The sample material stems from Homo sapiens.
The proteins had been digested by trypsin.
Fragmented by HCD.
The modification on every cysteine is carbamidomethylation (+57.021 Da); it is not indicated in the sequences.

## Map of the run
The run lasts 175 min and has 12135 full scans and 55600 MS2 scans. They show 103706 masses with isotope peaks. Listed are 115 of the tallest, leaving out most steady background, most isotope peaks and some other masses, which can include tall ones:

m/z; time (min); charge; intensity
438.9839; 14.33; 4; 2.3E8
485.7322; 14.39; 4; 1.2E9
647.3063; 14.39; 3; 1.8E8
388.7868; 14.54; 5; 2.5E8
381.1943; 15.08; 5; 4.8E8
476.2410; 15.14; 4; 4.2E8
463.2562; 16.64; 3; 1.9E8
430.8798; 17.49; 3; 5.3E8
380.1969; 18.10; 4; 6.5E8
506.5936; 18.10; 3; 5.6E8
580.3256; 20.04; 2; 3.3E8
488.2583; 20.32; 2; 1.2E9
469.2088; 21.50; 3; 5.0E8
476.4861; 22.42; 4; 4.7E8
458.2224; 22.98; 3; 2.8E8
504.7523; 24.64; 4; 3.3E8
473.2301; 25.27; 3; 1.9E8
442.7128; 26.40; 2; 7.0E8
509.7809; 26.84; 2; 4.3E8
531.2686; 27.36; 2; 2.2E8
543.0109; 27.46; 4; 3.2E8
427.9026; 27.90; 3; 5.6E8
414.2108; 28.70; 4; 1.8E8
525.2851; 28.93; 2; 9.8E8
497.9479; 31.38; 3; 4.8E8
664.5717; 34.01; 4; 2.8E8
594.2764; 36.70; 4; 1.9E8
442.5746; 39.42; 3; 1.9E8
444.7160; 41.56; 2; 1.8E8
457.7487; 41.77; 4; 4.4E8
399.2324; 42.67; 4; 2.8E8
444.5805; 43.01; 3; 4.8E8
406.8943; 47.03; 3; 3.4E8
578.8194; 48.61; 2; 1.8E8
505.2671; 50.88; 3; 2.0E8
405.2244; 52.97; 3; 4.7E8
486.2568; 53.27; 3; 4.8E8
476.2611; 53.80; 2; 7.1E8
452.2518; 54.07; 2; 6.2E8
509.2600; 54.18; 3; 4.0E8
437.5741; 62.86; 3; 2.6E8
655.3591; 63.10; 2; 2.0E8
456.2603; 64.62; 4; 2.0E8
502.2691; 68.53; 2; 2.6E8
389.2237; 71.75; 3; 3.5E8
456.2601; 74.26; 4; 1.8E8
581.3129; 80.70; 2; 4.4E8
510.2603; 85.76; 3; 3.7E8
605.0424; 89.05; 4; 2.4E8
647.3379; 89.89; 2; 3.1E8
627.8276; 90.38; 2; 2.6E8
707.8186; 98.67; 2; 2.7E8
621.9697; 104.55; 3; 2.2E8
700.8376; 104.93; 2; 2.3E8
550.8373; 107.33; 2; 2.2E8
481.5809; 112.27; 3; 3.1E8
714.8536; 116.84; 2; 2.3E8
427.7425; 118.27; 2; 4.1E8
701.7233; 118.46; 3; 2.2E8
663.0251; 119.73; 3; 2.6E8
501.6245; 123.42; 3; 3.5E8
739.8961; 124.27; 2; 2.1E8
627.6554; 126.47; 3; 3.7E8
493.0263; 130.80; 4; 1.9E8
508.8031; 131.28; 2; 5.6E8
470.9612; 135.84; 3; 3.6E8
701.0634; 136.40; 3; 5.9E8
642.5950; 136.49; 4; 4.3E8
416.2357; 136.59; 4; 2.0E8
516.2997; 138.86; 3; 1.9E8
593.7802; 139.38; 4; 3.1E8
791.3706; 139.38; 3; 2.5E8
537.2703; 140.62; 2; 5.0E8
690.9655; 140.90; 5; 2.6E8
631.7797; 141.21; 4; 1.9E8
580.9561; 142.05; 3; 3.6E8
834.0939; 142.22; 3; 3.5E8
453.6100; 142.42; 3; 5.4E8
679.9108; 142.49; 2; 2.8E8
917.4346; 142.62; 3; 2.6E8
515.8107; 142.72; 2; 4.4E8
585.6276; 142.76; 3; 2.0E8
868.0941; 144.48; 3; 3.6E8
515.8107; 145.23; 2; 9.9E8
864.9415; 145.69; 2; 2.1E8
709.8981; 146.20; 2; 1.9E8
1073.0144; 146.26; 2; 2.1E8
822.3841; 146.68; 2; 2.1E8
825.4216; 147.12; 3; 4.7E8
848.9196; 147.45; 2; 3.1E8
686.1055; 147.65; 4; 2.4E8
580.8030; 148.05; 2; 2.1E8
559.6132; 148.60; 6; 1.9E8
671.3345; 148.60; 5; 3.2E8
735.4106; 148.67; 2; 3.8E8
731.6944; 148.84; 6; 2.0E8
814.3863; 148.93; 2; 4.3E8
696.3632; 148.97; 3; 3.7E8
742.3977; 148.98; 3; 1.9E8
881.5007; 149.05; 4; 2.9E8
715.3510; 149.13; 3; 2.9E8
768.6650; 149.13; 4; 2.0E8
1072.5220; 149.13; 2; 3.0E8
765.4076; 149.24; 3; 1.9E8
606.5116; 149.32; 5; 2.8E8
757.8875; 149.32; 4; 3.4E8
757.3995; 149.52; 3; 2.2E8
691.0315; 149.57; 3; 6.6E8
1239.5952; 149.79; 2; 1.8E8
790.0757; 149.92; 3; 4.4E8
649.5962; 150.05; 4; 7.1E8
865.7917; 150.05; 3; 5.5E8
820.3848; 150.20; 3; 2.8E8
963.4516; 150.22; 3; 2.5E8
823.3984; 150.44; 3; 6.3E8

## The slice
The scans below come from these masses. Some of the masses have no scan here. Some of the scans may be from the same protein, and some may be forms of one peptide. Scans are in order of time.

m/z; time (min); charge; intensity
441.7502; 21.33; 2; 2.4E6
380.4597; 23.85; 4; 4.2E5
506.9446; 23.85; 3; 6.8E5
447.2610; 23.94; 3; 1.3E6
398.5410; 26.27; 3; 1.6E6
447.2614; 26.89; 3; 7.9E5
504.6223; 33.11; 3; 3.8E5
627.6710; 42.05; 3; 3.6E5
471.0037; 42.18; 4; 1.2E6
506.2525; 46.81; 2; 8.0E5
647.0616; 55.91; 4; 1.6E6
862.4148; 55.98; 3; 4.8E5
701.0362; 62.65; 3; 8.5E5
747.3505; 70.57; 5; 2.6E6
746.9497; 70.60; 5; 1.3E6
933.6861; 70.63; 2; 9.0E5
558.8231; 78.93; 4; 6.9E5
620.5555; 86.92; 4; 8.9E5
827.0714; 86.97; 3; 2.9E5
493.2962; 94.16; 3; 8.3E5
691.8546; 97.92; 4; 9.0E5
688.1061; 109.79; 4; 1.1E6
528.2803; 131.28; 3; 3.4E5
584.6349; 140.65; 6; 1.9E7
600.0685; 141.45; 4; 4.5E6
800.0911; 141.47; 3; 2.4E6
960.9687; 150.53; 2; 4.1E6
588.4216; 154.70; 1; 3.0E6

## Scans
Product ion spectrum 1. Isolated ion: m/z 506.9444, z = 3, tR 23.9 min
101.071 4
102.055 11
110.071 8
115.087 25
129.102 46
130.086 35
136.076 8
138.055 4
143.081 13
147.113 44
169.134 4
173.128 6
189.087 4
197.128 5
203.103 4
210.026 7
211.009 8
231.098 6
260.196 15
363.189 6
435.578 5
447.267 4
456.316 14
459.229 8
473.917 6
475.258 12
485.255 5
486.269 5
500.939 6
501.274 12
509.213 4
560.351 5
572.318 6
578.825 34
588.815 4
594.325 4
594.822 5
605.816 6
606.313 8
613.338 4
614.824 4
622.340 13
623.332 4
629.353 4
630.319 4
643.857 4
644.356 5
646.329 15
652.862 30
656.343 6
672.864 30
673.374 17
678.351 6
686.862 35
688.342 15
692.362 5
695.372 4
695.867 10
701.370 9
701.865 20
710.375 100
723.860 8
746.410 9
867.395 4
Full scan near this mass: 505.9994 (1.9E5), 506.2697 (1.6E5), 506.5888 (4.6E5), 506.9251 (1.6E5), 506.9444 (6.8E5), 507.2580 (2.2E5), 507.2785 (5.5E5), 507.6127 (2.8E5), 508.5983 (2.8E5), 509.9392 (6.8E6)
Top candidate: RNSTIVLRTDSEK
Match probability: 90%
Protein: Neuron navigator 1 (NAV1, Q8NEY1)
What each peak is:
- y1+, 147.113
- y3+, 363.189
- b4+, 459.229
- b5+, 572.318
- b10++, 578.825
- b11++, 622.340
- b12++, 686.862
- y1-H2O+, 129.102
- y1-NH3+, 130.086
- y4-NH3++, 231.098
- y12-H2O++, 672.864
- b11-H2O++, 613.338
- b12-NH3++, 678.351
- parent-H2O+++, 500.939
- parent-NH3+++, 501.274
- internal LRTD, 486.269
- Imm-E, 102.055

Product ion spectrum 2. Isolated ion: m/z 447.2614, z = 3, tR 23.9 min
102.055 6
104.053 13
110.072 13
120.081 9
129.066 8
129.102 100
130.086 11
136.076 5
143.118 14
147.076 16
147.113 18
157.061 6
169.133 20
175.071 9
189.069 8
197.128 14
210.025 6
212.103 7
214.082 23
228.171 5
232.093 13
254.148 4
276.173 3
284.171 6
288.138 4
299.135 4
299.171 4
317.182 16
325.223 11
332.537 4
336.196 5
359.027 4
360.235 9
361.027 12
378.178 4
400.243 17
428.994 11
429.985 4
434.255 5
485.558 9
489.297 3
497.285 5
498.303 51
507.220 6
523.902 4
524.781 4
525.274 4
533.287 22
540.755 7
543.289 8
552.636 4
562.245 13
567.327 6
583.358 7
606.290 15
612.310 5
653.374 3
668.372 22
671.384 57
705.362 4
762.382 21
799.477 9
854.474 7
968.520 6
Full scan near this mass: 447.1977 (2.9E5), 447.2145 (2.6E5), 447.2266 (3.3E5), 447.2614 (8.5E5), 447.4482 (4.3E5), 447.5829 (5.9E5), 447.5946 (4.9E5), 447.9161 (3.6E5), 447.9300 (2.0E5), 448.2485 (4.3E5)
Top candidate: SSGIPVKPVN(deam)GRK
Match probability: 90%
Protein: Neuron navigator 1 (NAV1, Q8NEY1)
What each peak is:
- y1+, 147.113
- y3+, 360.235
- y6+, 671.384
- y6++, 336.196
- y7+, 799.477
- y7++, 400.243
- y9++, 498.303
- y11++, 583.358
- b2+, 175.071
- b3+, 232.093
- y1-H2O+, 129.102
- y1-NH3+, 130.086
- b2-H2O+, 157.061
- b3-H2O+, 214.082
- a2+, 147.076
- internal PVK, 325.223
- internal PVN(deam)GR, 525.274

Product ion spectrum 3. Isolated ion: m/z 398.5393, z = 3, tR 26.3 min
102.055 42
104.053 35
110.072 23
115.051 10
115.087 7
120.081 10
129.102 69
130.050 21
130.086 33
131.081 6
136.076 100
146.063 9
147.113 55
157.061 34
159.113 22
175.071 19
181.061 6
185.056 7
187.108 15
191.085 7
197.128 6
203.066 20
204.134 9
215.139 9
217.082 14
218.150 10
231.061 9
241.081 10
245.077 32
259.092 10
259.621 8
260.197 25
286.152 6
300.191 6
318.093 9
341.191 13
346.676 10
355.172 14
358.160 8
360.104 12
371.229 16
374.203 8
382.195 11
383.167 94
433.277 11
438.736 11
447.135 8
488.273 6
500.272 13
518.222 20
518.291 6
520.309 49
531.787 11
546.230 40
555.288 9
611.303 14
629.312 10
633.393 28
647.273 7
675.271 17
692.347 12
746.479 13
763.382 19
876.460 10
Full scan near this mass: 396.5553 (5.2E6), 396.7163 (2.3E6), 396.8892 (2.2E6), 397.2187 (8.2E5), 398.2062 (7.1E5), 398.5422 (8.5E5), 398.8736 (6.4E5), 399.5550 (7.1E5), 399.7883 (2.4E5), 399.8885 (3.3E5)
Top candidate: SDDELLSSKAK picked at isotope +1
Match probability: 99%
Protein: Neuron navigator 1 (NAV1, Q8NEY1)
What each peak is:
- y1+, 147.113
- y2+, 218.150
- y4+, 433.277
- y5+, 520.309
- y6+, 633.393
- y7+, 746.479
- b2+, 203.066
- b3+, 318.093
- b4+, 447.135
- y1-H2O+, 129.102
- y1-NH3+, 130.086
- b2-H2O+, 185.056
- a2+, 175.071
- internal DEL, 358.160
- internal DDE, 360.104
- internal SSKA, 374.203
- Imm-E, 102.055

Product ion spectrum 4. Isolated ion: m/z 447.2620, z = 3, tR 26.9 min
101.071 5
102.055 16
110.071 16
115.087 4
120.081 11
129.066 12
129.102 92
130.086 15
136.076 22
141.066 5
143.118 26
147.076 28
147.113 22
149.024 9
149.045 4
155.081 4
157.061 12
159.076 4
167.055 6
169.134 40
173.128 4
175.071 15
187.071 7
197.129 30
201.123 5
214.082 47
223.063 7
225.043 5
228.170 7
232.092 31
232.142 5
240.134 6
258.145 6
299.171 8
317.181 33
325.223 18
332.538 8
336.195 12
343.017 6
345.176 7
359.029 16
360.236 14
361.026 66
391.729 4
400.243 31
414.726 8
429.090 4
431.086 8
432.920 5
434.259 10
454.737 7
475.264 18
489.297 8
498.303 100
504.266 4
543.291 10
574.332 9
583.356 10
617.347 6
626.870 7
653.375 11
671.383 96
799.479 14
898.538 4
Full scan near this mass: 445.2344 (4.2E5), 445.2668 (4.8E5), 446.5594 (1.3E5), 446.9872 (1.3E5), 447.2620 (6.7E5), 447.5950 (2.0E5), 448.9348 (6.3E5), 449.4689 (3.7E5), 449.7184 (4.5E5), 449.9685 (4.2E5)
Same precursor as scan 2, but 3 min later. The peaks in common include scan 2's y1+, y3+, y6+, y6++, y7+, y7++, y9++ and y11++.
Top candidate: SSGIPVKPVN(deam)GRK
Match probability: 99%
Protein: Neuron navigator 1 (NAV1, Q8NEY1)
What each peak is:
- y1+, 147.113
- y3+, 360.236
- y4+, 475.264
- y5+, 574.332
- y6+, 671.383
- y6++, 336.195
- y7+, 799.479
- y7++, 400.243
- y9++, 498.303
- y11++, 583.356
- y12++, 626.870
- b2+, 175.071
- b3+, 232.092
- b4+, 345.176
- y1-H2O+, 129.102
- y1-NH3+, 130.086
- y7-NH3++, 391.729
- b2-H2O+, 157.061
- b3-H2O+, 214.082
- a2+, 147.076
- a4+, 317.181
- internal PV-CO, 169.134
- internal PV, 197.129
- internal VK, 228.170
- internal SGI-H2O, 240.134
- internal SGI, 258.145
- internal PVK, 325.223

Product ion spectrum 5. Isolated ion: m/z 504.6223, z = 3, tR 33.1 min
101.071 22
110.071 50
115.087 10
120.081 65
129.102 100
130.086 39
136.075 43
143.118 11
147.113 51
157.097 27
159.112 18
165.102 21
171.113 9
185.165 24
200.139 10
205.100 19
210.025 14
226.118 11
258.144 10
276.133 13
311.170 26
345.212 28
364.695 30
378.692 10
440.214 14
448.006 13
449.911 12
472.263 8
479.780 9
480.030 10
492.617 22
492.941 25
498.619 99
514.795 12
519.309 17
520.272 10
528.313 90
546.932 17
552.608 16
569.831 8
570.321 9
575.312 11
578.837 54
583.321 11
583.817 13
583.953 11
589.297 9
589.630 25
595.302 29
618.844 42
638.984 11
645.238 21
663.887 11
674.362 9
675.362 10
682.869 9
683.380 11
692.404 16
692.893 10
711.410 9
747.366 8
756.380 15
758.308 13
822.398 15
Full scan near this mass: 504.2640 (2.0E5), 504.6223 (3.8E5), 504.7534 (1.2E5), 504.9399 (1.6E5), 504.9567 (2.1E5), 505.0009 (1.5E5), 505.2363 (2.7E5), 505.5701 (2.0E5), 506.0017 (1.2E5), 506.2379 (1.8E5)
Top candidate: QGGLTPSRLKEPTK
Match probability: 95%
Protein: Neuron navigator 1 (NAV1, Q8NEY1)
What each peak is:
- y1+, 147.113
- y3+, 345.212
- y8++, 479.780
- y9++, 528.313
- y10++, 578.837
- y12++, 663.887
- y13++, 692.404
- b13++, 683.380
- y1-H2O+, 129.102
- y1-NH3+, 130.086
- y9-H2O++, 519.309
- y10-H2O++, 569.831
- y10-NH3++, 570.321
- b5-NH3+, 440.214
- b11-H2O++, 575.312
- b13-H2O++, 674.362
- a1+, 101.071
- parent-H2O+++, 498.619
- internal PSRLKE, 711.410

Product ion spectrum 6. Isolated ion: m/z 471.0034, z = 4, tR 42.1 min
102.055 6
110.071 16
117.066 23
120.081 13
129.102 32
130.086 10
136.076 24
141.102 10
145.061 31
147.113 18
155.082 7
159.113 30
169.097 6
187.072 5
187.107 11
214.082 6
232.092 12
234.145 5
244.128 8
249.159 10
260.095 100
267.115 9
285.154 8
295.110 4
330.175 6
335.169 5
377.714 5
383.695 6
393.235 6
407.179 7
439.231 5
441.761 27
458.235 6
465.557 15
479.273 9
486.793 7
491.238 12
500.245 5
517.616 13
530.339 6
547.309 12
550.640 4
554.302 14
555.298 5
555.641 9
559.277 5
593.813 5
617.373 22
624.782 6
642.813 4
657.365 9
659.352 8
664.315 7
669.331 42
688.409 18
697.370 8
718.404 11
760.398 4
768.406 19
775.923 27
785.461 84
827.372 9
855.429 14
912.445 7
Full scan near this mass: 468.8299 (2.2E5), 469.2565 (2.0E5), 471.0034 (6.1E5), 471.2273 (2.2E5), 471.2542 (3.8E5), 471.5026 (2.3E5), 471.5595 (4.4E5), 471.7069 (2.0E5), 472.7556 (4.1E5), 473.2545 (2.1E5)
Top candidate: SGSVDSRVPGGPPASNLRK
Match probability: 99%
Protein: Neuron navigator 1 (NAV1, Q8NEY1)
What each peak is:
- y1+, 147.113
- y4+, 530.339
- y5+, 617.373
- y6+, 688.409
- y7+, 785.461
- y7++, 393.235
- y8++, 441.761
- y11++, 547.309
- y14++, 718.404
- y14+++, 479.273
- y15++, 775.923
- y15+++, 517.616
- y16+++, 550.640
- b2+, 145.061
- b3+, 232.092
- b11++, 500.245
- y1-H2O+, 129.102
- y1-NH3+, 130.086
- b3-H2O+, 214.082
- b11-H2O++, 491.238
- a2+, 117.066
- internal GSV, 244.128
- internal VDSR, 458.235

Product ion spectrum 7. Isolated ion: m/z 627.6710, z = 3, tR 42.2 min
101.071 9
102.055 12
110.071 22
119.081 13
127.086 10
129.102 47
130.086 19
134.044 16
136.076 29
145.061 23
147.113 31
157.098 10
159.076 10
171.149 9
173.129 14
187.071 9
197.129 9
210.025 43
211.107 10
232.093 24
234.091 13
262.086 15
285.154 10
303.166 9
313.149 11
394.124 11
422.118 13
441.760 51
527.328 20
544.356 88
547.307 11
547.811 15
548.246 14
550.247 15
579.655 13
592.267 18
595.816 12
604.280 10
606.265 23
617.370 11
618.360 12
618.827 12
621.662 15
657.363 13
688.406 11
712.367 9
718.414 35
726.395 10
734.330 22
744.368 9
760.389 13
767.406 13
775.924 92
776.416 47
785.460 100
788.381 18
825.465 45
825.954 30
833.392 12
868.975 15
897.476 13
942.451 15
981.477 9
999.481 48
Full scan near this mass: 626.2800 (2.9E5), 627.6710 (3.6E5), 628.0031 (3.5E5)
The same neutral mass as scan 6, at another charge and at about the same time. The peaks in common include scan 6's y1+, y5+, y6+, y7+, y8++, y11++, y14++ and y15++.
Top candidate: SGSVDSRVPGGPPASNLRK
Match probability: 99%
Protein: Neuron navigator 1 (NAV1, Q8NEY1)
What each peak is:
- y1+, 147.113
- y5+, 617.370
- y6+, 688.406
- y7+, 785.460
- y8++, 441.760
- y11++, 547.307
- y14++, 718.414
- y15++, 775.924
- y16++, 825.465
- y17++, 868.975
- y18++, 897.476
- b2+, 145.061
- b3+, 232.093
- b8+, 788.381
- b10+, 942.451
- b11+, 999.481
- y1-H2O+, 129.102
- y1-NH3+, 130.086
- y15-NH3++, 767.406
- b4-H2O+, 313.149
- b11-H2O+, 981.477
- a8+, 760.389
- parent-H2O+++, 621.662
- internal AS, 159.076
- internal VP, 197.129

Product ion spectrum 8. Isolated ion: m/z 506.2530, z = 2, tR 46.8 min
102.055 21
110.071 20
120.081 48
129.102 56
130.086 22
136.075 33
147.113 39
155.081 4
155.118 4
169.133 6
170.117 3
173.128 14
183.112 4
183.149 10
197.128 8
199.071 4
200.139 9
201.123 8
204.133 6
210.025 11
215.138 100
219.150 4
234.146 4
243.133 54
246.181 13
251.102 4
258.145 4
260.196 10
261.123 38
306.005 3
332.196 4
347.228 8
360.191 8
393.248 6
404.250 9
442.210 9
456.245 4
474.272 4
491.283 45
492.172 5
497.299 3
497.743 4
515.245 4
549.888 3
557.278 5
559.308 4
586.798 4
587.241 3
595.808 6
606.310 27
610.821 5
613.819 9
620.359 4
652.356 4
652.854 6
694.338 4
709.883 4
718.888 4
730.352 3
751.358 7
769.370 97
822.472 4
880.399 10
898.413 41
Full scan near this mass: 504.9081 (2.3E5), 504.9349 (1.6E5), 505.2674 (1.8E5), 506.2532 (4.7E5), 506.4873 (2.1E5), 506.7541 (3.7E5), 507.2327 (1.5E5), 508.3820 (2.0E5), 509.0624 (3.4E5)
Top candidate: LEYDSGSLK
Match probability: 99%
Protein: Neuron navigator 1 (NAV1, Q8NEY1)
What each peak is:
- y1+, 147.113
- y2+, 260.196
- y3+, 347.228
- y4+, 404.250
- y5+, 491.283
- y6+, 606.310
- y7+, 769.370
- y8+, 898.413
- b2+, 243.133
- y1-H2O+, 129.102
- y1-NH3+, 130.086
- y7-H2O+, 751.358
- y8-H2O+, 880.399
- a2+, 215.138
- parent-NH3++, 497.743
- internal SL-CO, 173.128
- internal SL-H2O, 183.112
- internal SL, 201.123
- internal GSL, 258.145
- Imm-E, 102.055
- Imm-Y, 136.075

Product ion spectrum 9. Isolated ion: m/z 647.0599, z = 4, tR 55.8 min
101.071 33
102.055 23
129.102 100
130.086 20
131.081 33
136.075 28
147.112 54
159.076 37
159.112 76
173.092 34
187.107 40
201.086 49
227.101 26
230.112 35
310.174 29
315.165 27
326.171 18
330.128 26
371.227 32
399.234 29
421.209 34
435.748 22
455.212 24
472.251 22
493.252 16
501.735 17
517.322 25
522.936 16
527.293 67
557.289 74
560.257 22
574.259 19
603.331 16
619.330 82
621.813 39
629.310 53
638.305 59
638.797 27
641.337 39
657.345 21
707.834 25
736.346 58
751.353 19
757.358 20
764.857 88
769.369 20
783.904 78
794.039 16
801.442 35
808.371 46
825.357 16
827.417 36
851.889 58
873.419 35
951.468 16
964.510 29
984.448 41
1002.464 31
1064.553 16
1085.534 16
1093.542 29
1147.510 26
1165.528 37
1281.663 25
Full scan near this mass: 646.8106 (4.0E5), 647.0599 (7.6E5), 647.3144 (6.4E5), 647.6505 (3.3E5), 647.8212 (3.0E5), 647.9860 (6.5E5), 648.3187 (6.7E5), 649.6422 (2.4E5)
Top candidate: SVQPEVELSSGGGDEGADEPRGAGRK picked at isotope +1
Match probability: 99%
Protein: Neuron navigator 1 (NAV1, Q8NEY1)
What each peak is:
- y1+, 147.112
- y7++, 371.227
- y8++, 435.748
- y11++, 557.289
- y12++, 621.813
- y14++, 707.834
- y15++, 736.346
- y16++, 764.857
- y17++, 808.371
- y18++, 851.889
- y23+++, 757.358
- b2+, 187.107
- b3+, 315.165
- b7+, 769.369
- y1-H2O+, 129.102
- y1-NH3+, 130.086
- b7-H2O+, 751.353
- b9-H2O+, 951.468
- a2+, 159.112
- internal PEV, 326.171
- internal PEVE, 455.212
- Imm-Q, 101.071
- Imm-E, 102.055

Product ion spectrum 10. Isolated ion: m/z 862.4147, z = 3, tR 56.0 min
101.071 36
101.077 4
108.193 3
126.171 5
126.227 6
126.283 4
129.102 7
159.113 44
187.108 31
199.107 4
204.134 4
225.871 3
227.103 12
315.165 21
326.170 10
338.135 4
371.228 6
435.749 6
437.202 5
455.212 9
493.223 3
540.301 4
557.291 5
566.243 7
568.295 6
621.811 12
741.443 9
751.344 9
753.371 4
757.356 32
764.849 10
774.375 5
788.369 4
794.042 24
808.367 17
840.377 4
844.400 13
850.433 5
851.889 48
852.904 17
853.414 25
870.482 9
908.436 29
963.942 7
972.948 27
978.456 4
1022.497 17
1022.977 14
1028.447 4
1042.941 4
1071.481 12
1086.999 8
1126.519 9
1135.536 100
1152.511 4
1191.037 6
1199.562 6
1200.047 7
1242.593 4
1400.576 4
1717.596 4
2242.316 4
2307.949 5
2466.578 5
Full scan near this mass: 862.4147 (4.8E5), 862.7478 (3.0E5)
Top candidate: SVQPEVELSSGGGDEGADEPRGAGRK picked at isotope +1
Match probability: 99%
Protein: Neuron navigator 1 (NAV1, Q8NEY1)
What each peak is:
- y7+, 741.443
- y7++, 371.228
- y8+, 870.482
- y8++, 435.749
- y11++, 557.291
- y12++, 621.811
- y16++, 764.849
- y17++, 808.367
- y18++, 851.889
- y19++, 908.436
- y20++, 972.948
- y21++, 1022.497
- y22++, 1086.999
- y23++, 1135.536
- y23+++, 757.356
- y24++, 1199.562
- b2+, 187.108
- b3+, 315.165
- y1-H2O+, 129.102
- y20-H2O++, 963.942
- y23-H2O++, 1126.519
- y24-NH3++, 1191.037
- a2+, 159.113
- internal PE-CO, 199.107
- internal PE, 227.103
- internal PEV, 326.170
- internal PEVE, 455.212
- internal PEVEL, 568.295
- Imm-Q, 101.071

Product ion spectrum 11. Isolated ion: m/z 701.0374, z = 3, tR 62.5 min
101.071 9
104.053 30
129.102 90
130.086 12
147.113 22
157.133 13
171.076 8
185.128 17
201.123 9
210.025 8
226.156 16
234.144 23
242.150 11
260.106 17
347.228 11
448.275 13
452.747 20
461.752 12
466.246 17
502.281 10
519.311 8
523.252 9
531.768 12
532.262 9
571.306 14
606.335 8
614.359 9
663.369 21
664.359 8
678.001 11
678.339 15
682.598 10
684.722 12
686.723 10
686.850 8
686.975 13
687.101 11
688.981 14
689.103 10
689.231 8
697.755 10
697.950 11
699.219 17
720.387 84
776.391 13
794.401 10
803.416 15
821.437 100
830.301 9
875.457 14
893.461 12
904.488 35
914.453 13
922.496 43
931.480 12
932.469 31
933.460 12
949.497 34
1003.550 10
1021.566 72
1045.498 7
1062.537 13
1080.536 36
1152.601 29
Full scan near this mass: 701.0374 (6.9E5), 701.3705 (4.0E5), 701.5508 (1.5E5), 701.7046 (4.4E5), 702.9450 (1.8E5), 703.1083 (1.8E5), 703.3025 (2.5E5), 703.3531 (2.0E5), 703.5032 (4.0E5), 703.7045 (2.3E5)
Top candidate: KPPPATGTATVMQTGGSATLSK
Match probability: 99%
Protein: Neuron navigator 1 (NAV1, Q8NEY1)
What each peak is:
- y1+, 147.113
- y2+, 234.144
- y3+, 347.228
- y4+, 448.275
- y5+, 519.311
- y7+, 663.369
- y8+, 720.387
- y10+, 949.497
- y11+, 1080.536
- b2+, 226.156
- b10+, 922.496
- b10++, 461.752
- b11+, 1021.566
- b12+, 1152.601
- y1-H2O+, 129.102
- y1-NH3+, 130.086
- y5-NH3+, 502.281
- y9-H2O+, 803.416
- y10-H2O+, 931.480
- y10-NH3+, 932.469
- y10-H2O++, 466.246
- y11-H2O+, 1062.537
- y11-H2O++, 531.768
- y11-NH3++, 532.262
- b10-H2O+, 904.488
- b10-H2O++, 452.747
- b11-H2O+, 1003.550
- internal TV, 201.123
- internal MQ, 260.106
- Imm-Q, 101.071
- Imm-M, 104.053

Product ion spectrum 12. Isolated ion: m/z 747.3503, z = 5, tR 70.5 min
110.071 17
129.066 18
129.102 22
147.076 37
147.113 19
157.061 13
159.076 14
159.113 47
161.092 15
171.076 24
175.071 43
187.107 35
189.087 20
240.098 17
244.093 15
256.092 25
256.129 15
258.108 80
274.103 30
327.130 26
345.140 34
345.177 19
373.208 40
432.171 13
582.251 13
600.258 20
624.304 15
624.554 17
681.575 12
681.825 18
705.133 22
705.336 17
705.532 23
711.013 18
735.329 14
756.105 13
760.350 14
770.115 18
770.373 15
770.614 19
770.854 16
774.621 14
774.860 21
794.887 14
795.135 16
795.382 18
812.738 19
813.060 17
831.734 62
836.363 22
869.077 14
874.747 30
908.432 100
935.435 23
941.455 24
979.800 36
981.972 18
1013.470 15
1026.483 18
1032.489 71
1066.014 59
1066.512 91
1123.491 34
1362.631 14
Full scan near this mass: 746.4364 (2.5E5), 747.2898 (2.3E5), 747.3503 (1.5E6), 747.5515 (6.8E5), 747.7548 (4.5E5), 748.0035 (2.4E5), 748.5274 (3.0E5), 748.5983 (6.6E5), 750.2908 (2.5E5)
Top candidate: SSTSSSVGTDVTEGPAHPAPHTRLFHANEEEEPEK picked at isotope +2
Match probability: 90%
Protein: Neuron navigator 1 (NAV1, Q8NEY1)
What each peak is:
- y1+, 147.113
- y3+, 373.208
- y3++, 187.107
- y16++, 981.972
- y18++, 1066.014
- y18+++, 711.013
- y21+++, 812.738
- y22+++, 831.734
- y23+++, 874.747
- y24+++, 908.432
- y25+++, 941.455
- y26+++, 979.800
- y27+++, 1013.470
- y28+++, 1032.489
- b2+, 175.071
- y1-H2O+, 129.102
- b2-H2O+, 157.061
- b3-H2O+, 258.108
- b4-H2O+, 345.140
- b5-H2O+, 432.171
- a2+, 147.076
- internal GT, 159.076
- internal ST-CO, 161.092
- internal ST-H2O, 171.076
- internal ST, 189.087
- internal NE, 244.093
- internal GTD-H2O, 256.092
- internal GTD, 274.103
- internal SVGT, 345.177
- Imm-H, 110.071
- y18++ isotope, 1066.512

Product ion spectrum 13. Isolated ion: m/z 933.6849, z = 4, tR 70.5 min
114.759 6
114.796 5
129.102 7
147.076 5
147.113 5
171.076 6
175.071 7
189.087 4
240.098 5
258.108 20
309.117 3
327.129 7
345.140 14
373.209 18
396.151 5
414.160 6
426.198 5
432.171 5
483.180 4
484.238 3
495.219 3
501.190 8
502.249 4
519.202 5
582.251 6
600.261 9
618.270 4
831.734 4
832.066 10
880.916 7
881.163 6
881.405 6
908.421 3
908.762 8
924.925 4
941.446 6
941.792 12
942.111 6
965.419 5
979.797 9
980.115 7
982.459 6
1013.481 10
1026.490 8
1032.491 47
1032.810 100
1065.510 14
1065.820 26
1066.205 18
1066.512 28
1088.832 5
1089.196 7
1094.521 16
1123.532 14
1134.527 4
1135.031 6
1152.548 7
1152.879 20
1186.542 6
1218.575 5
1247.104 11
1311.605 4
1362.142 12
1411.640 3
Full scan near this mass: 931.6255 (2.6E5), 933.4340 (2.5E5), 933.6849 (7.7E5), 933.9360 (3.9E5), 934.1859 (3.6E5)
Top candidate: SSTSSSVGTDVTEGPAHPAPHTRLFHANEEEEPEK picked at isotope +1
Match probability: 90%
Lower-ranked matches: SSTSSSVGTDVTEGPAHPAPHTRLFHAN(deam)EEEEPEK (prob. 10%)
The extra dalton could be deamidation or an isotope peak.
Protein: Neuron navigator 1 (NAV1, Q8NEY1)
What each peak is for the first candidate:
- y1+, 147.113
- y3+, 373.209
- y4+, 502.249
- y19++, 1134.527
- y21++, 1218.575
- y22++, 1247.104
- y22+++, 831.734
- y23++, 1311.605
- y24++, 1362.142
- y24+++, 908.421
- y25+++, 941.446
- y26+++, 979.797
- y27+++, 1013.481
- y28+++, 1032.491
- y29+++, 1065.510
- y30+++, 1094.521
- y31+++, 1123.532
- b2+, 175.071
- y1-H2O+, 129.102
- y4-H2O+, 484.238
- y15-NH3++, 924.925
- b3-H2O+, 258.108
- b4-H2O+, 345.140
- b5-H2O+, 432.171
- b6-H2O+, 519.202
- b7-H2O+, 618.270
- a2+, 147.076
- internal ST-H2O, 171.076
- internal ST, 189.087
- y22+++ isotope, 832.066
- y24+++ isotope, 908.762
- y19++ isotope, 1135.031

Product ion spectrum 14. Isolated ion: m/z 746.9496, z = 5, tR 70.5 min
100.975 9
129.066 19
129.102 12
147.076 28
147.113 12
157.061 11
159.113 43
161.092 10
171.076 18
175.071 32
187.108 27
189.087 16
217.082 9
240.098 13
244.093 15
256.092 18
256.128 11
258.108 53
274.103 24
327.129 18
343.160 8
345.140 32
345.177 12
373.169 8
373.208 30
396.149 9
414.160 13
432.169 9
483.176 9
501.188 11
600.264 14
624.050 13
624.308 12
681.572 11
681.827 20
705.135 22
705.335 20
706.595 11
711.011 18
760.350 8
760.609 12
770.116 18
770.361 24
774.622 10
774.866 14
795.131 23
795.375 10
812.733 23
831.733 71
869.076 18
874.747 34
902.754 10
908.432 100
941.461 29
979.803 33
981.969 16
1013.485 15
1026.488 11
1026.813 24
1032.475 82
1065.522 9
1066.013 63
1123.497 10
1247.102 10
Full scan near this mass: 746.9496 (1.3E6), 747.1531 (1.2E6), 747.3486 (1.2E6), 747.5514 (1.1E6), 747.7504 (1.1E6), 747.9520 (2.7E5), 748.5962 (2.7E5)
Top candidate: SSTSSSVGTDVTEGPAHPAPHTRLFHANEEEEPEK
Match probability: 90%
Protein: Neuron navigator 1 (NAV1, Q8NEY1)
What each peak is:
- y1+, 147.113
- y3+, 373.208
- y3++, 187.108
- y16++, 981.969
- y18++, 1066.013
- y18+++, 711.011
- y21+++, 812.733
- y22++, 1247.102
- y22+++, 831.733
- y23+++, 874.747
- y24+++, 908.432
- y25+++, 941.461
- y26+++, 979.803
- y27+++, 1013.485
- y28+++, 1032.475
- y29+++, 1065.522
- b2+, 175.071
- y1-H2O+, 129.102
- b2-H2O+, 157.061
- b3-H2O+, 258.108
- b4-H2O+, 345.140
- b5-H2O+, 432.169
- a2+, 147.076
- internal ST-CO, 161.092
- internal ST-H2O, 171.076
- internal ST, 189.087
- internal TD, 217.082
- internal NE, 244.093
- internal GTD-H2O, 256.092
- internal GTD, 274.103
- internal SVGT, 345.177
- internal VGTD, 373.169

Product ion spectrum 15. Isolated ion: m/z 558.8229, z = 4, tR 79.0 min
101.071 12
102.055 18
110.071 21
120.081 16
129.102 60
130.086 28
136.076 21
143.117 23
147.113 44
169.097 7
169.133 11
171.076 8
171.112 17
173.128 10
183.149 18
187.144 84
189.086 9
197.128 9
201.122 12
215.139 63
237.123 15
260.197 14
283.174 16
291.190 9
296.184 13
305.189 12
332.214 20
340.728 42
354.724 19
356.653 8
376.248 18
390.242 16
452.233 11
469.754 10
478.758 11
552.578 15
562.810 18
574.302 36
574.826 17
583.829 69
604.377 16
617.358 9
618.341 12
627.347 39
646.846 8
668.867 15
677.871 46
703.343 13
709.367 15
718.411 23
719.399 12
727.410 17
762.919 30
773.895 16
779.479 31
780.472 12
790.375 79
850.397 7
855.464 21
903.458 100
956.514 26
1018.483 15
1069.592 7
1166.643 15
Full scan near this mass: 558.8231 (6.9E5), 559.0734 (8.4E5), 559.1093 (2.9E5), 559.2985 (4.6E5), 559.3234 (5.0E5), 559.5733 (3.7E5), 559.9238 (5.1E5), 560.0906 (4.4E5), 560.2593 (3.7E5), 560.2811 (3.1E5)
Top candidate: KGKTPPVAVTSPITHTAQSALK
Match probability: 99%
Protein: Neuron navigator 1 (NAV1, Q8NEY1)
What each peak is:
- y1+, 147.113
- y2+, 260.197
- y6+, 617.358
- y7+, 718.411
- y8+, 855.464
- y9+, 956.514
- y9++, 478.758
- y10+, 1069.592
- y11+, 1166.643
- y11++, 583.829
- y12++, 627.347
- y13++, 677.871
- y14++, 727.410
- y15++, 762.919
- b6++, 305.189
- b7++, 354.724
- b8+, 779.479
- b8++, 390.242
- y1-H2O+, 129.102
- y1-NH3+, 130.086
- y4-NH3++, 201.122
- y9-H2O++, 469.754
- y11-H2O++, 574.826
- y12-H2O++, 618.341
- y13-H2O++, 668.867
- b2-NH3+, 169.097
- b6-H2O++, 296.184
- Imm-Q, 101.071
- Imm-H, 110.071

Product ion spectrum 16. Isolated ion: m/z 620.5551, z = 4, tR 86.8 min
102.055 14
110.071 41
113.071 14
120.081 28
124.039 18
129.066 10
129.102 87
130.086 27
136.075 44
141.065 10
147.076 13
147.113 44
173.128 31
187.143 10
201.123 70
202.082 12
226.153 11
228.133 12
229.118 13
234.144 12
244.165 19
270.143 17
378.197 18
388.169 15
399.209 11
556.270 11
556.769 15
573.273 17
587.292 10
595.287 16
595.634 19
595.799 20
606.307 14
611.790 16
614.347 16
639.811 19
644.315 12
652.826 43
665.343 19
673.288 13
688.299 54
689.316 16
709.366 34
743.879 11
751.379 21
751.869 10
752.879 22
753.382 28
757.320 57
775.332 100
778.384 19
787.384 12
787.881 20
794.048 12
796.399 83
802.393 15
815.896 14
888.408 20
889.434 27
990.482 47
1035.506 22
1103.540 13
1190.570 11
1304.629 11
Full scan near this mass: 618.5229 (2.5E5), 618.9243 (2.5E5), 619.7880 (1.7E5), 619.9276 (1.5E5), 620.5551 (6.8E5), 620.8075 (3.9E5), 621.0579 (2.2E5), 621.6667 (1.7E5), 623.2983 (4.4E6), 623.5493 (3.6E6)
Top candidate: RQNSSDSISSLNSITSHSSIGSSK
Match probability: 99%
Protein: Neuron navigator 1 (NAV1, Q8NEY1)
What each peak is:
- y1+, 147.113
- y2+, 234.144
- y4+, 378.197
- y7+, 665.343
- y9+, 889.434
- y10+, 990.482
- y12++, 595.799
- y13+, 1304.629
- y13++, 652.826
- y14++, 709.366
- y15++, 752.879
- y16++, 796.399
- b3+, 399.209
- b5+, 573.273
- b6+, 688.299
- b7+, 775.332
- b7++, 388.169
- b8+, 888.408
- y1-H2O+, 129.102
- y1-NH3+, 130.086
- y12-NH3++, 587.292
- y13-NH3++, 644.315
- y15-H2O++, 743.879
- y16-NH3++, 787.881
- b7-H2O+, 757.320
- b15-NH3++, 787.384
- internal SI-CO, 173.128
- internal SI, 201.123
- internal NS, 202.082
- internal LN, 228.133
- Imm-H, 110.071
- y15++ isotope, 753.382

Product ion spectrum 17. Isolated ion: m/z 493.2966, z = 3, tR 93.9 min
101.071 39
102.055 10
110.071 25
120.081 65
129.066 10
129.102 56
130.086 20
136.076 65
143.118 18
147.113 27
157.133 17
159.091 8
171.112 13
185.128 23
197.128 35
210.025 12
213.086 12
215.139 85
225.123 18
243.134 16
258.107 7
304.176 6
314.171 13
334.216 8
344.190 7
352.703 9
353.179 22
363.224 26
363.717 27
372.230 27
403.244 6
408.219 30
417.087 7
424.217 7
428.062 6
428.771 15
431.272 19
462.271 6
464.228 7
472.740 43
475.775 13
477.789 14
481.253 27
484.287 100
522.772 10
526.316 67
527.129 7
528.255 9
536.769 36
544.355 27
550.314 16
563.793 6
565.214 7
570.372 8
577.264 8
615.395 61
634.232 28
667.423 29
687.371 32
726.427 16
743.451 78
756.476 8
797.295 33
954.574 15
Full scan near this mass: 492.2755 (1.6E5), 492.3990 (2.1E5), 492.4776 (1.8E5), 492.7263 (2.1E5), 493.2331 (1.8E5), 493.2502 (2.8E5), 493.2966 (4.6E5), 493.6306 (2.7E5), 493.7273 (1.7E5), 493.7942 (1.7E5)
Top candidate: LAELPPTPLRATAK
Match probability: 90%
Protein: Neuron navigator 1 (NAV1, Q8NEY1)
What each peak is:
- y1+, 147.113
- y7+, 756.476
- y9+, 954.574
- y9++, 477.789
- y10++, 526.316
- b2+, 185.128
- b3+, 314.171
- y1-H2O+, 129.102
- y1-NH3+, 130.086
- a2+, 157.133
- Imm-E, 102.055

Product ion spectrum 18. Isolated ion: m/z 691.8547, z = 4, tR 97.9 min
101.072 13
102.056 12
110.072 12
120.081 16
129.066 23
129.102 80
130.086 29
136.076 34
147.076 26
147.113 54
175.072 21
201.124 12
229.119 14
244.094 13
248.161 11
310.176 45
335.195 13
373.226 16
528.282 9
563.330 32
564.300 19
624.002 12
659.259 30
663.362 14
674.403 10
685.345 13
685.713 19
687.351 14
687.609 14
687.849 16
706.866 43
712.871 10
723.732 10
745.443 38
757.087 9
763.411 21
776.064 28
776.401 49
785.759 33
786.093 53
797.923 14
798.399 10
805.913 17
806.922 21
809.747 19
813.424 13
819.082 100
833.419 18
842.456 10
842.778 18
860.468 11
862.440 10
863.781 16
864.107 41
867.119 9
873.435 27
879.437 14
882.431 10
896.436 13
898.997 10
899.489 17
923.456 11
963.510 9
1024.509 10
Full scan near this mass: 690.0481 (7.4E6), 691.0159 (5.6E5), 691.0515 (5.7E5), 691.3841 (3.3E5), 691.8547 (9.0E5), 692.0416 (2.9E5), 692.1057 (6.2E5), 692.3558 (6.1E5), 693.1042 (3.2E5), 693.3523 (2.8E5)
Top candidate: SSSM(ox)SVTGGRGGPRPVSSSIDPSLLSTK picked at isotope +1
Match probability: 70%
Lower-ranked matches: SSSMSVTGGRGGP(ox)RPVSSSIDPSLLSTK picked at isotope +1 (prob. 10%); SSSMSVTGGRGGPRP(ox)VSSSIDPSLLSTK picked at isotope +1 (prob. 10%)
The fragments leave the site open.
Protein: Neuron navigator 1 (NAV1, Q8NEY1)
What each peak is for the first candidate:
- y1+, 147.113
- y2+, 248.161
- y3+, 335.195
- y7+, 745.443
- y7++, 373.226
- y8+, 860.468
- y16++, 842.456
- y18++, 899.489
- y22+++, 723.732
- y24+++, 785.759
- y26+++, 863.781
- b2+, 175.072
- y1-H2O+, 129.102
- y1-NH3+, 130.086
- b3-H2O+, 244.094
- a2+, 147.076
- parent-NH3++++, 687.351
- parent-NH3++++ isotope, 687.609
- y24+++ isotope, 786.093

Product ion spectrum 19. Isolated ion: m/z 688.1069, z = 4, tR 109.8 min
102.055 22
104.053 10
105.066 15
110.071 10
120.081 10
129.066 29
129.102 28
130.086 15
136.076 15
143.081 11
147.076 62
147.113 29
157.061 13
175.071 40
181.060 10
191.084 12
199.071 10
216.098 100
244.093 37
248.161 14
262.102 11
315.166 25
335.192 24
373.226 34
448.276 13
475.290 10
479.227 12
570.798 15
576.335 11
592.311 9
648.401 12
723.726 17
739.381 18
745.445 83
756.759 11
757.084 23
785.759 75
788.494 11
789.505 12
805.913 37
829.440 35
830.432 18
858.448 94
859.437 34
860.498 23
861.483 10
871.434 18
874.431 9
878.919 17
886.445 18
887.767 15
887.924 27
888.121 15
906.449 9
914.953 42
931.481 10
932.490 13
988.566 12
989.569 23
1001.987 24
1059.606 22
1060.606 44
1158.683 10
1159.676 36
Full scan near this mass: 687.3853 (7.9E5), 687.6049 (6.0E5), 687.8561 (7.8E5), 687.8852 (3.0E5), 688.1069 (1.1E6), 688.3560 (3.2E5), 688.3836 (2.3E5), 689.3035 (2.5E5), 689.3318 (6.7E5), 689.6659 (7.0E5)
Top candidate: SSSMSVTGGRGGPRPVSSSIDPSLLSTK picked at isotope +2
Match probability: 90%
Protein: Neuron navigator 1 (NAV1, Q8NEY1)
What each peak is:
- y1+, 147.113
- y2+, 248.161
- y3+, 335.192
- y4+, 448.276
- y7+, 745.445
- y7++, 373.226
- y22+++, 723.726
- y24+++, 785.759
- y25+++, 829.440
- y26+++, 858.448
- b2+, 175.071
- b3+, 262.102
- b19++, 887.924
- b21++, 1001.987
- y1-H2O+, 129.102
- y1-NH3+, 130.086
- b2-H2O+, 157.061
- b3-H2O+, 244.093
- b19-H2O++, 878.919
- a2+, 147.076
- internal TGG, 216.098
- internal VTGG, 315.166
- Imm-M, 104.053

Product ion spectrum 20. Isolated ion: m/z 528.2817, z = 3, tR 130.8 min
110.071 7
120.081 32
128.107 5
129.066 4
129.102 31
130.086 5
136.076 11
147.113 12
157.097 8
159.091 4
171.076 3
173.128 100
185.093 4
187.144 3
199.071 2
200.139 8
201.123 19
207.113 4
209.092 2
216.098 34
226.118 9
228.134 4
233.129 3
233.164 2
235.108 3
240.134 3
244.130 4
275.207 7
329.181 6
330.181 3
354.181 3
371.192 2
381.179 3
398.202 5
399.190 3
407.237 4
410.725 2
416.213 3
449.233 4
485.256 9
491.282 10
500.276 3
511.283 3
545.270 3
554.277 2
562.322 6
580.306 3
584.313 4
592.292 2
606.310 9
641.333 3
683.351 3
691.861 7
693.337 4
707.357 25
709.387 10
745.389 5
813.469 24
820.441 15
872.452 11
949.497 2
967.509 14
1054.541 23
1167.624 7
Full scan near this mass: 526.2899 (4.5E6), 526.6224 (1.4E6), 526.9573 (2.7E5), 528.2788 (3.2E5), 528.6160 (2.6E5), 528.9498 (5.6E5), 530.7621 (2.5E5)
Top candidate: SLTNLSFLTDSEKK
Match probability: 99%
Protein: Neuron navigator 1 (NAV1, Q8NEY1)
What each peak is:
- y1+, 147.113
- y2+, 275.207
- y4+, 491.282
- y5+, 606.310
- y6+, 707.357
- y6++, 354.181
- y7+, 820.441
- y7++, 410.725
- y8+, 967.509
- y9+, 1054.541
- y10+, 1167.624
- y10++, 584.313
- y11++, 641.333
- y12++, 691.861
- b2+, 201.123
- b4+, 416.213
- y1-H2O+, 129.102
- y1-NH3+, 130.086
- y8-H2O+, 949.497
- y12-NH3++, 683.351
- b4-H2O+, 398.202
- b4-NH3+, 399.190
- b5-H2O+, 511.283
- b7-H2O+, 745.389
- a2+, 173.128
- internal NL-CO, 200.139
- internal SF-CO, 207.113
- internal TN, 216.098
- internal NL, 228.134
- internal SF, 235.108
- internal LTN, 329.181
- Imm-F, 120.081

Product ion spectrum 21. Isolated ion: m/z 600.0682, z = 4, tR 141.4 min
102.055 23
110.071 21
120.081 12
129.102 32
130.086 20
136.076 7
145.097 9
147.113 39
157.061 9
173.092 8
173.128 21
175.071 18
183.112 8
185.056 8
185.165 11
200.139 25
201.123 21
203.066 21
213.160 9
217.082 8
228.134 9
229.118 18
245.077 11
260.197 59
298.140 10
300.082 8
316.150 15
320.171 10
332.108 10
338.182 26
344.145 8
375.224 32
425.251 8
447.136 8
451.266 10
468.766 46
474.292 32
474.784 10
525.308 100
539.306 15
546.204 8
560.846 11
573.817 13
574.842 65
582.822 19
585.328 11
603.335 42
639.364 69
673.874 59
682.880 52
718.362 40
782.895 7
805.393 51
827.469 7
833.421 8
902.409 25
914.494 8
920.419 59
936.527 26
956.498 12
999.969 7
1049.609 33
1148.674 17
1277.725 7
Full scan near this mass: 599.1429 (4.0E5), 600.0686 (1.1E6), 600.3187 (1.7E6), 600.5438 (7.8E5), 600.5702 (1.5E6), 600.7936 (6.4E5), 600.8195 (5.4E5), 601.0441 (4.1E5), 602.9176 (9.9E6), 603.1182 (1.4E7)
Top candidate: LSHISRLELVESLDSDEVDLK
Match probability: 99%
Protein: Neuron navigator 1 (NAV1, Q8NEY1)
What each peak is:
- y1+, 147.113
- y2+, 260.197
- y3+, 375.224
- y4+, 474.292
- y5+, 603.335
- y6+, 718.362
- y7+, 805.393
- y8+, 920.419
- b2+, 201.123
- b3+, 338.182
- b4+, 451.266
- b8+, 936.527
- b8++, 468.766
- b9+, 1049.609
- b9++, 525.308
- b10+, 1148.674
- b10++, 574.842
- b11+, 1277.725
- b11++, 639.364
- b12++, 682.880
- y1-H2O+, 129.102
- y1-NH3+, 130.086
- y5-H2O+, 585.328
- y8-H2O+, 902.409
- b2-H2O+, 183.112
- b3-H2O+, 320.171
- b12-H2O++, 673.874
- a2+, 173.128
- internal DS-CO, 175.071
- internal DS-H2O, 185.056
- internal LV-CO, 185.165
- internal DS, 203.066
- internal LV, 213.160
- internal ES, 217.082
- internal VE, 229.118
- internal DE, 245.077
- internal VES-H2O, 298.140
- internal VES, 316.150
- internal SDE, 332.108
- internal DEV, 344.145
- internal DSDE, 447.136
- Imm-E, 102.055
- Imm-H, 110.071

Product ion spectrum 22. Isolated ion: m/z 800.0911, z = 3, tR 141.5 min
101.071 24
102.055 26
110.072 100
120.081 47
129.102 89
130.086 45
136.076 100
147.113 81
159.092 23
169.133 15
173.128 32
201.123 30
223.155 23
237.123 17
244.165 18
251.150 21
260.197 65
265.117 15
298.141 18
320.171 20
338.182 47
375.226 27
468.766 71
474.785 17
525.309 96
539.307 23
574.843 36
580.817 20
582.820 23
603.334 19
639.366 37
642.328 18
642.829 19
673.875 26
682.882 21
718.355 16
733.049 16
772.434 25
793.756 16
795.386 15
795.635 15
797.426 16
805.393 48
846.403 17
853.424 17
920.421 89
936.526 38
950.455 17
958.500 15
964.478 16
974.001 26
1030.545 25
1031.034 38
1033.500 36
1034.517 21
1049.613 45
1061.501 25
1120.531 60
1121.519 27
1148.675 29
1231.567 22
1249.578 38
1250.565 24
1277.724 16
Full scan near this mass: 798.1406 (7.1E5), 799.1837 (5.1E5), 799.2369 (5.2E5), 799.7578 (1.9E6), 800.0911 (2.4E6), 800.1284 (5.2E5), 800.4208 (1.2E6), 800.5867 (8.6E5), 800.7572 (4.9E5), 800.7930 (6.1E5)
Top candidate: LSHISRLELVESLDSDEVDLK picked at isotope +1
Match probability: 99%
Protein: Neuron navigator 1 (NAV1, Q8NEY1)
What each peak is:
- y1+, 147.113
- y2+, 260.197
- y3+, 375.226
- y5+, 603.334
- y6+, 718.355
- y7+, 805.393
- y8+, 920.421
- y9+, 1033.500
- y10+, 1120.531
- y11+, 1249.578
- y17++, 974.001
- y18++, 1030.545
- y19+++, 733.049
- b2+, 201.123
- b3+, 338.182
- b8+, 936.526
- b8++, 468.766
- b9+, 1049.613
- b9++, 525.309
- b10+, 1148.675
- b10++, 574.843
- b11+, 1277.724
- b11++, 639.366
- b12++, 682.882
- y1-H2O+, 129.102
- y1-NH3+, 130.086
- y11-H2O+, 1231.567
- b3-H2O+, 320.171
- b12-H2O++, 673.875
- a2+, 173.128
- parent-H2O+++, 793.756
- internal HI-CO, 223.155
- internal HI, 251.150
- Imm-E, 102.055
- Imm-H, 110.072

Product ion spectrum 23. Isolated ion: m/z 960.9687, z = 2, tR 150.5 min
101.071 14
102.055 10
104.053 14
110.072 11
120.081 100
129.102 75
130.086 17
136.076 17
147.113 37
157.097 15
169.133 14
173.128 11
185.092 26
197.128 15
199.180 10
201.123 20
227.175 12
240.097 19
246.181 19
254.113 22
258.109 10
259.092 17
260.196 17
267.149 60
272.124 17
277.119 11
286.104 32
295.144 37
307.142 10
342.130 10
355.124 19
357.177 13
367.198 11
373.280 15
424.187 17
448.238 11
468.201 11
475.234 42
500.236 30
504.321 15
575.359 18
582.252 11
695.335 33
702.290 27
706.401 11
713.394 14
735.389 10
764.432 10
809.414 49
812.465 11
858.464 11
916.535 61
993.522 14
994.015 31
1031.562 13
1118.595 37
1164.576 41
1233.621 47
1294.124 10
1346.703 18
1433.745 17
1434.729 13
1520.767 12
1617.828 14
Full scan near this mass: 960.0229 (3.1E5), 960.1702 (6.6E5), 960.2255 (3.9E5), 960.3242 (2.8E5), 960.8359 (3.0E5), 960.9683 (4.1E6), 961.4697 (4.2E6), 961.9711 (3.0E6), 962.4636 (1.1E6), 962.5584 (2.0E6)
Top candidate: DSTPSSLDSDPLMAMLLK
Match probability: 99%
Protein: Neuron navigator 1 (NAV1, Q8NEY1)
What each peak is:
- y1+, 147.113
- y2+, 260.196
- y3+, 373.280
- y4+, 504.321
- y5+, 575.359
- y6+, 706.401
- y8+, 916.535
- y9+, 1031.562
- y10+, 1118.595
- y11+, 1233.621
- y12+, 1346.703
- y13+, 1433.745
- y14+, 1520.767
- y15+, 1617.828
- y15++, 809.414
- y1-H2O+, 129.102
- y1-NH3+, 130.086
- b3-H2O+, 286.104
- internal PSS-H2O, 254.113
- internal PSS, 272.124
- internal PSSLD, 500.236
- Imm-M, 104.053

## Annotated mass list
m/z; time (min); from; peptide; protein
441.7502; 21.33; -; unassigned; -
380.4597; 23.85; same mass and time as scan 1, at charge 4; RNSTIVLRTDSEK; NAV1
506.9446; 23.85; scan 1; RNSTIVLRTDSEK; NAV1
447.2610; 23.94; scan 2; SSGIPVKPVN(deam)GRK; NAV1
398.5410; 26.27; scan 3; SDDELLSSKAK picked at isotope +1; NAV1
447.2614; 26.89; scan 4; SSGIPVKPVN(deam)GRK; NAV1
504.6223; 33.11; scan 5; QGGLTPSRLKEPTK; NAV1
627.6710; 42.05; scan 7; SGSVDSRVPGGPPASNLRK; NAV1
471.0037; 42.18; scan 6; SGSVDSRVPGGPPASNLRK; NAV1
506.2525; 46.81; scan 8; LEYDSGSLK; NAV1
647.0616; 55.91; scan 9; SVQPEVELSSGGGDEGADEPRGAGRK picked at isotope +1; NAV1
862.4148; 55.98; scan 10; SVQPEVELSSGGGDEGADEPRGAGRK picked at isotope +1; NAV1
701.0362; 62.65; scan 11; KPPPATGTATVMQTGGSATLSK; NAV1
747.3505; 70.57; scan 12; SSTSSSVGTDVTEGPAHPAPHTRLFHANEEEEPEK picked at isotope +2; NAV1
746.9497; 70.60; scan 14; SSTSSSVGTDVTEGPAHPAPHTRLFHANEEEEPEK; NAV1
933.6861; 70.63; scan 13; SSTSSSVGTDVTEGPAHPAPHTRLFHANEEEEPEK picked at isotope +1; NAV1
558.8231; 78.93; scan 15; KGKTPPVAVTSPITHTAQSALK; NAV1
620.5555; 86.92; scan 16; RQNSSDSISSLNSITSHSSIGSSK; NAV1
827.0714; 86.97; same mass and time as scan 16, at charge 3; RQNSSDSISSLNSITSHSSIGSSK; NAV1
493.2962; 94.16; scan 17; LAELPPTPLRATAK; NAV1
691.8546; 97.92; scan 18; SSSM(ox)SVTGGRGGPRPVSSSIDPSLLSTK picked at isotope +1 (site uncertain); NAV1
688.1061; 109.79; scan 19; SSSMSVTGGRGGPRPVSSSIDPSLLSTK picked at isotope +2; NAV1
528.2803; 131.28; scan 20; SLTNLSFLTDSEKK; NAV1
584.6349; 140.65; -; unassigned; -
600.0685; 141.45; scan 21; LSHISRLELVESLDSDEVDLK; NAV1
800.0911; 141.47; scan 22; LSHISRLELVESLDSDEVDLK picked at isotope +1; NAV1
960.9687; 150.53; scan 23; DSTPSSLDSDPLMAMLLK; NAV1
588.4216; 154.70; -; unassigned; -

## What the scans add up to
- Scans 1, 2, 3, 4, 5, 6, 7, 8, 9, 10, 11, 12, 13, 14, 15, 16, 17, 18, 19, 20, 21, 22 and 23: 16 peptides of Neuron navigator 1 (NAV1, Q8NEY1). These scans cover residues 8-33, 69-87, 90-103, 199-209, 366-386, 450-462, 484-492, 531-552, 609-630, 634-646, 679-720, 777-790, 1178-1201, 1270-1304 and 1835-1852 of its 1877 residues.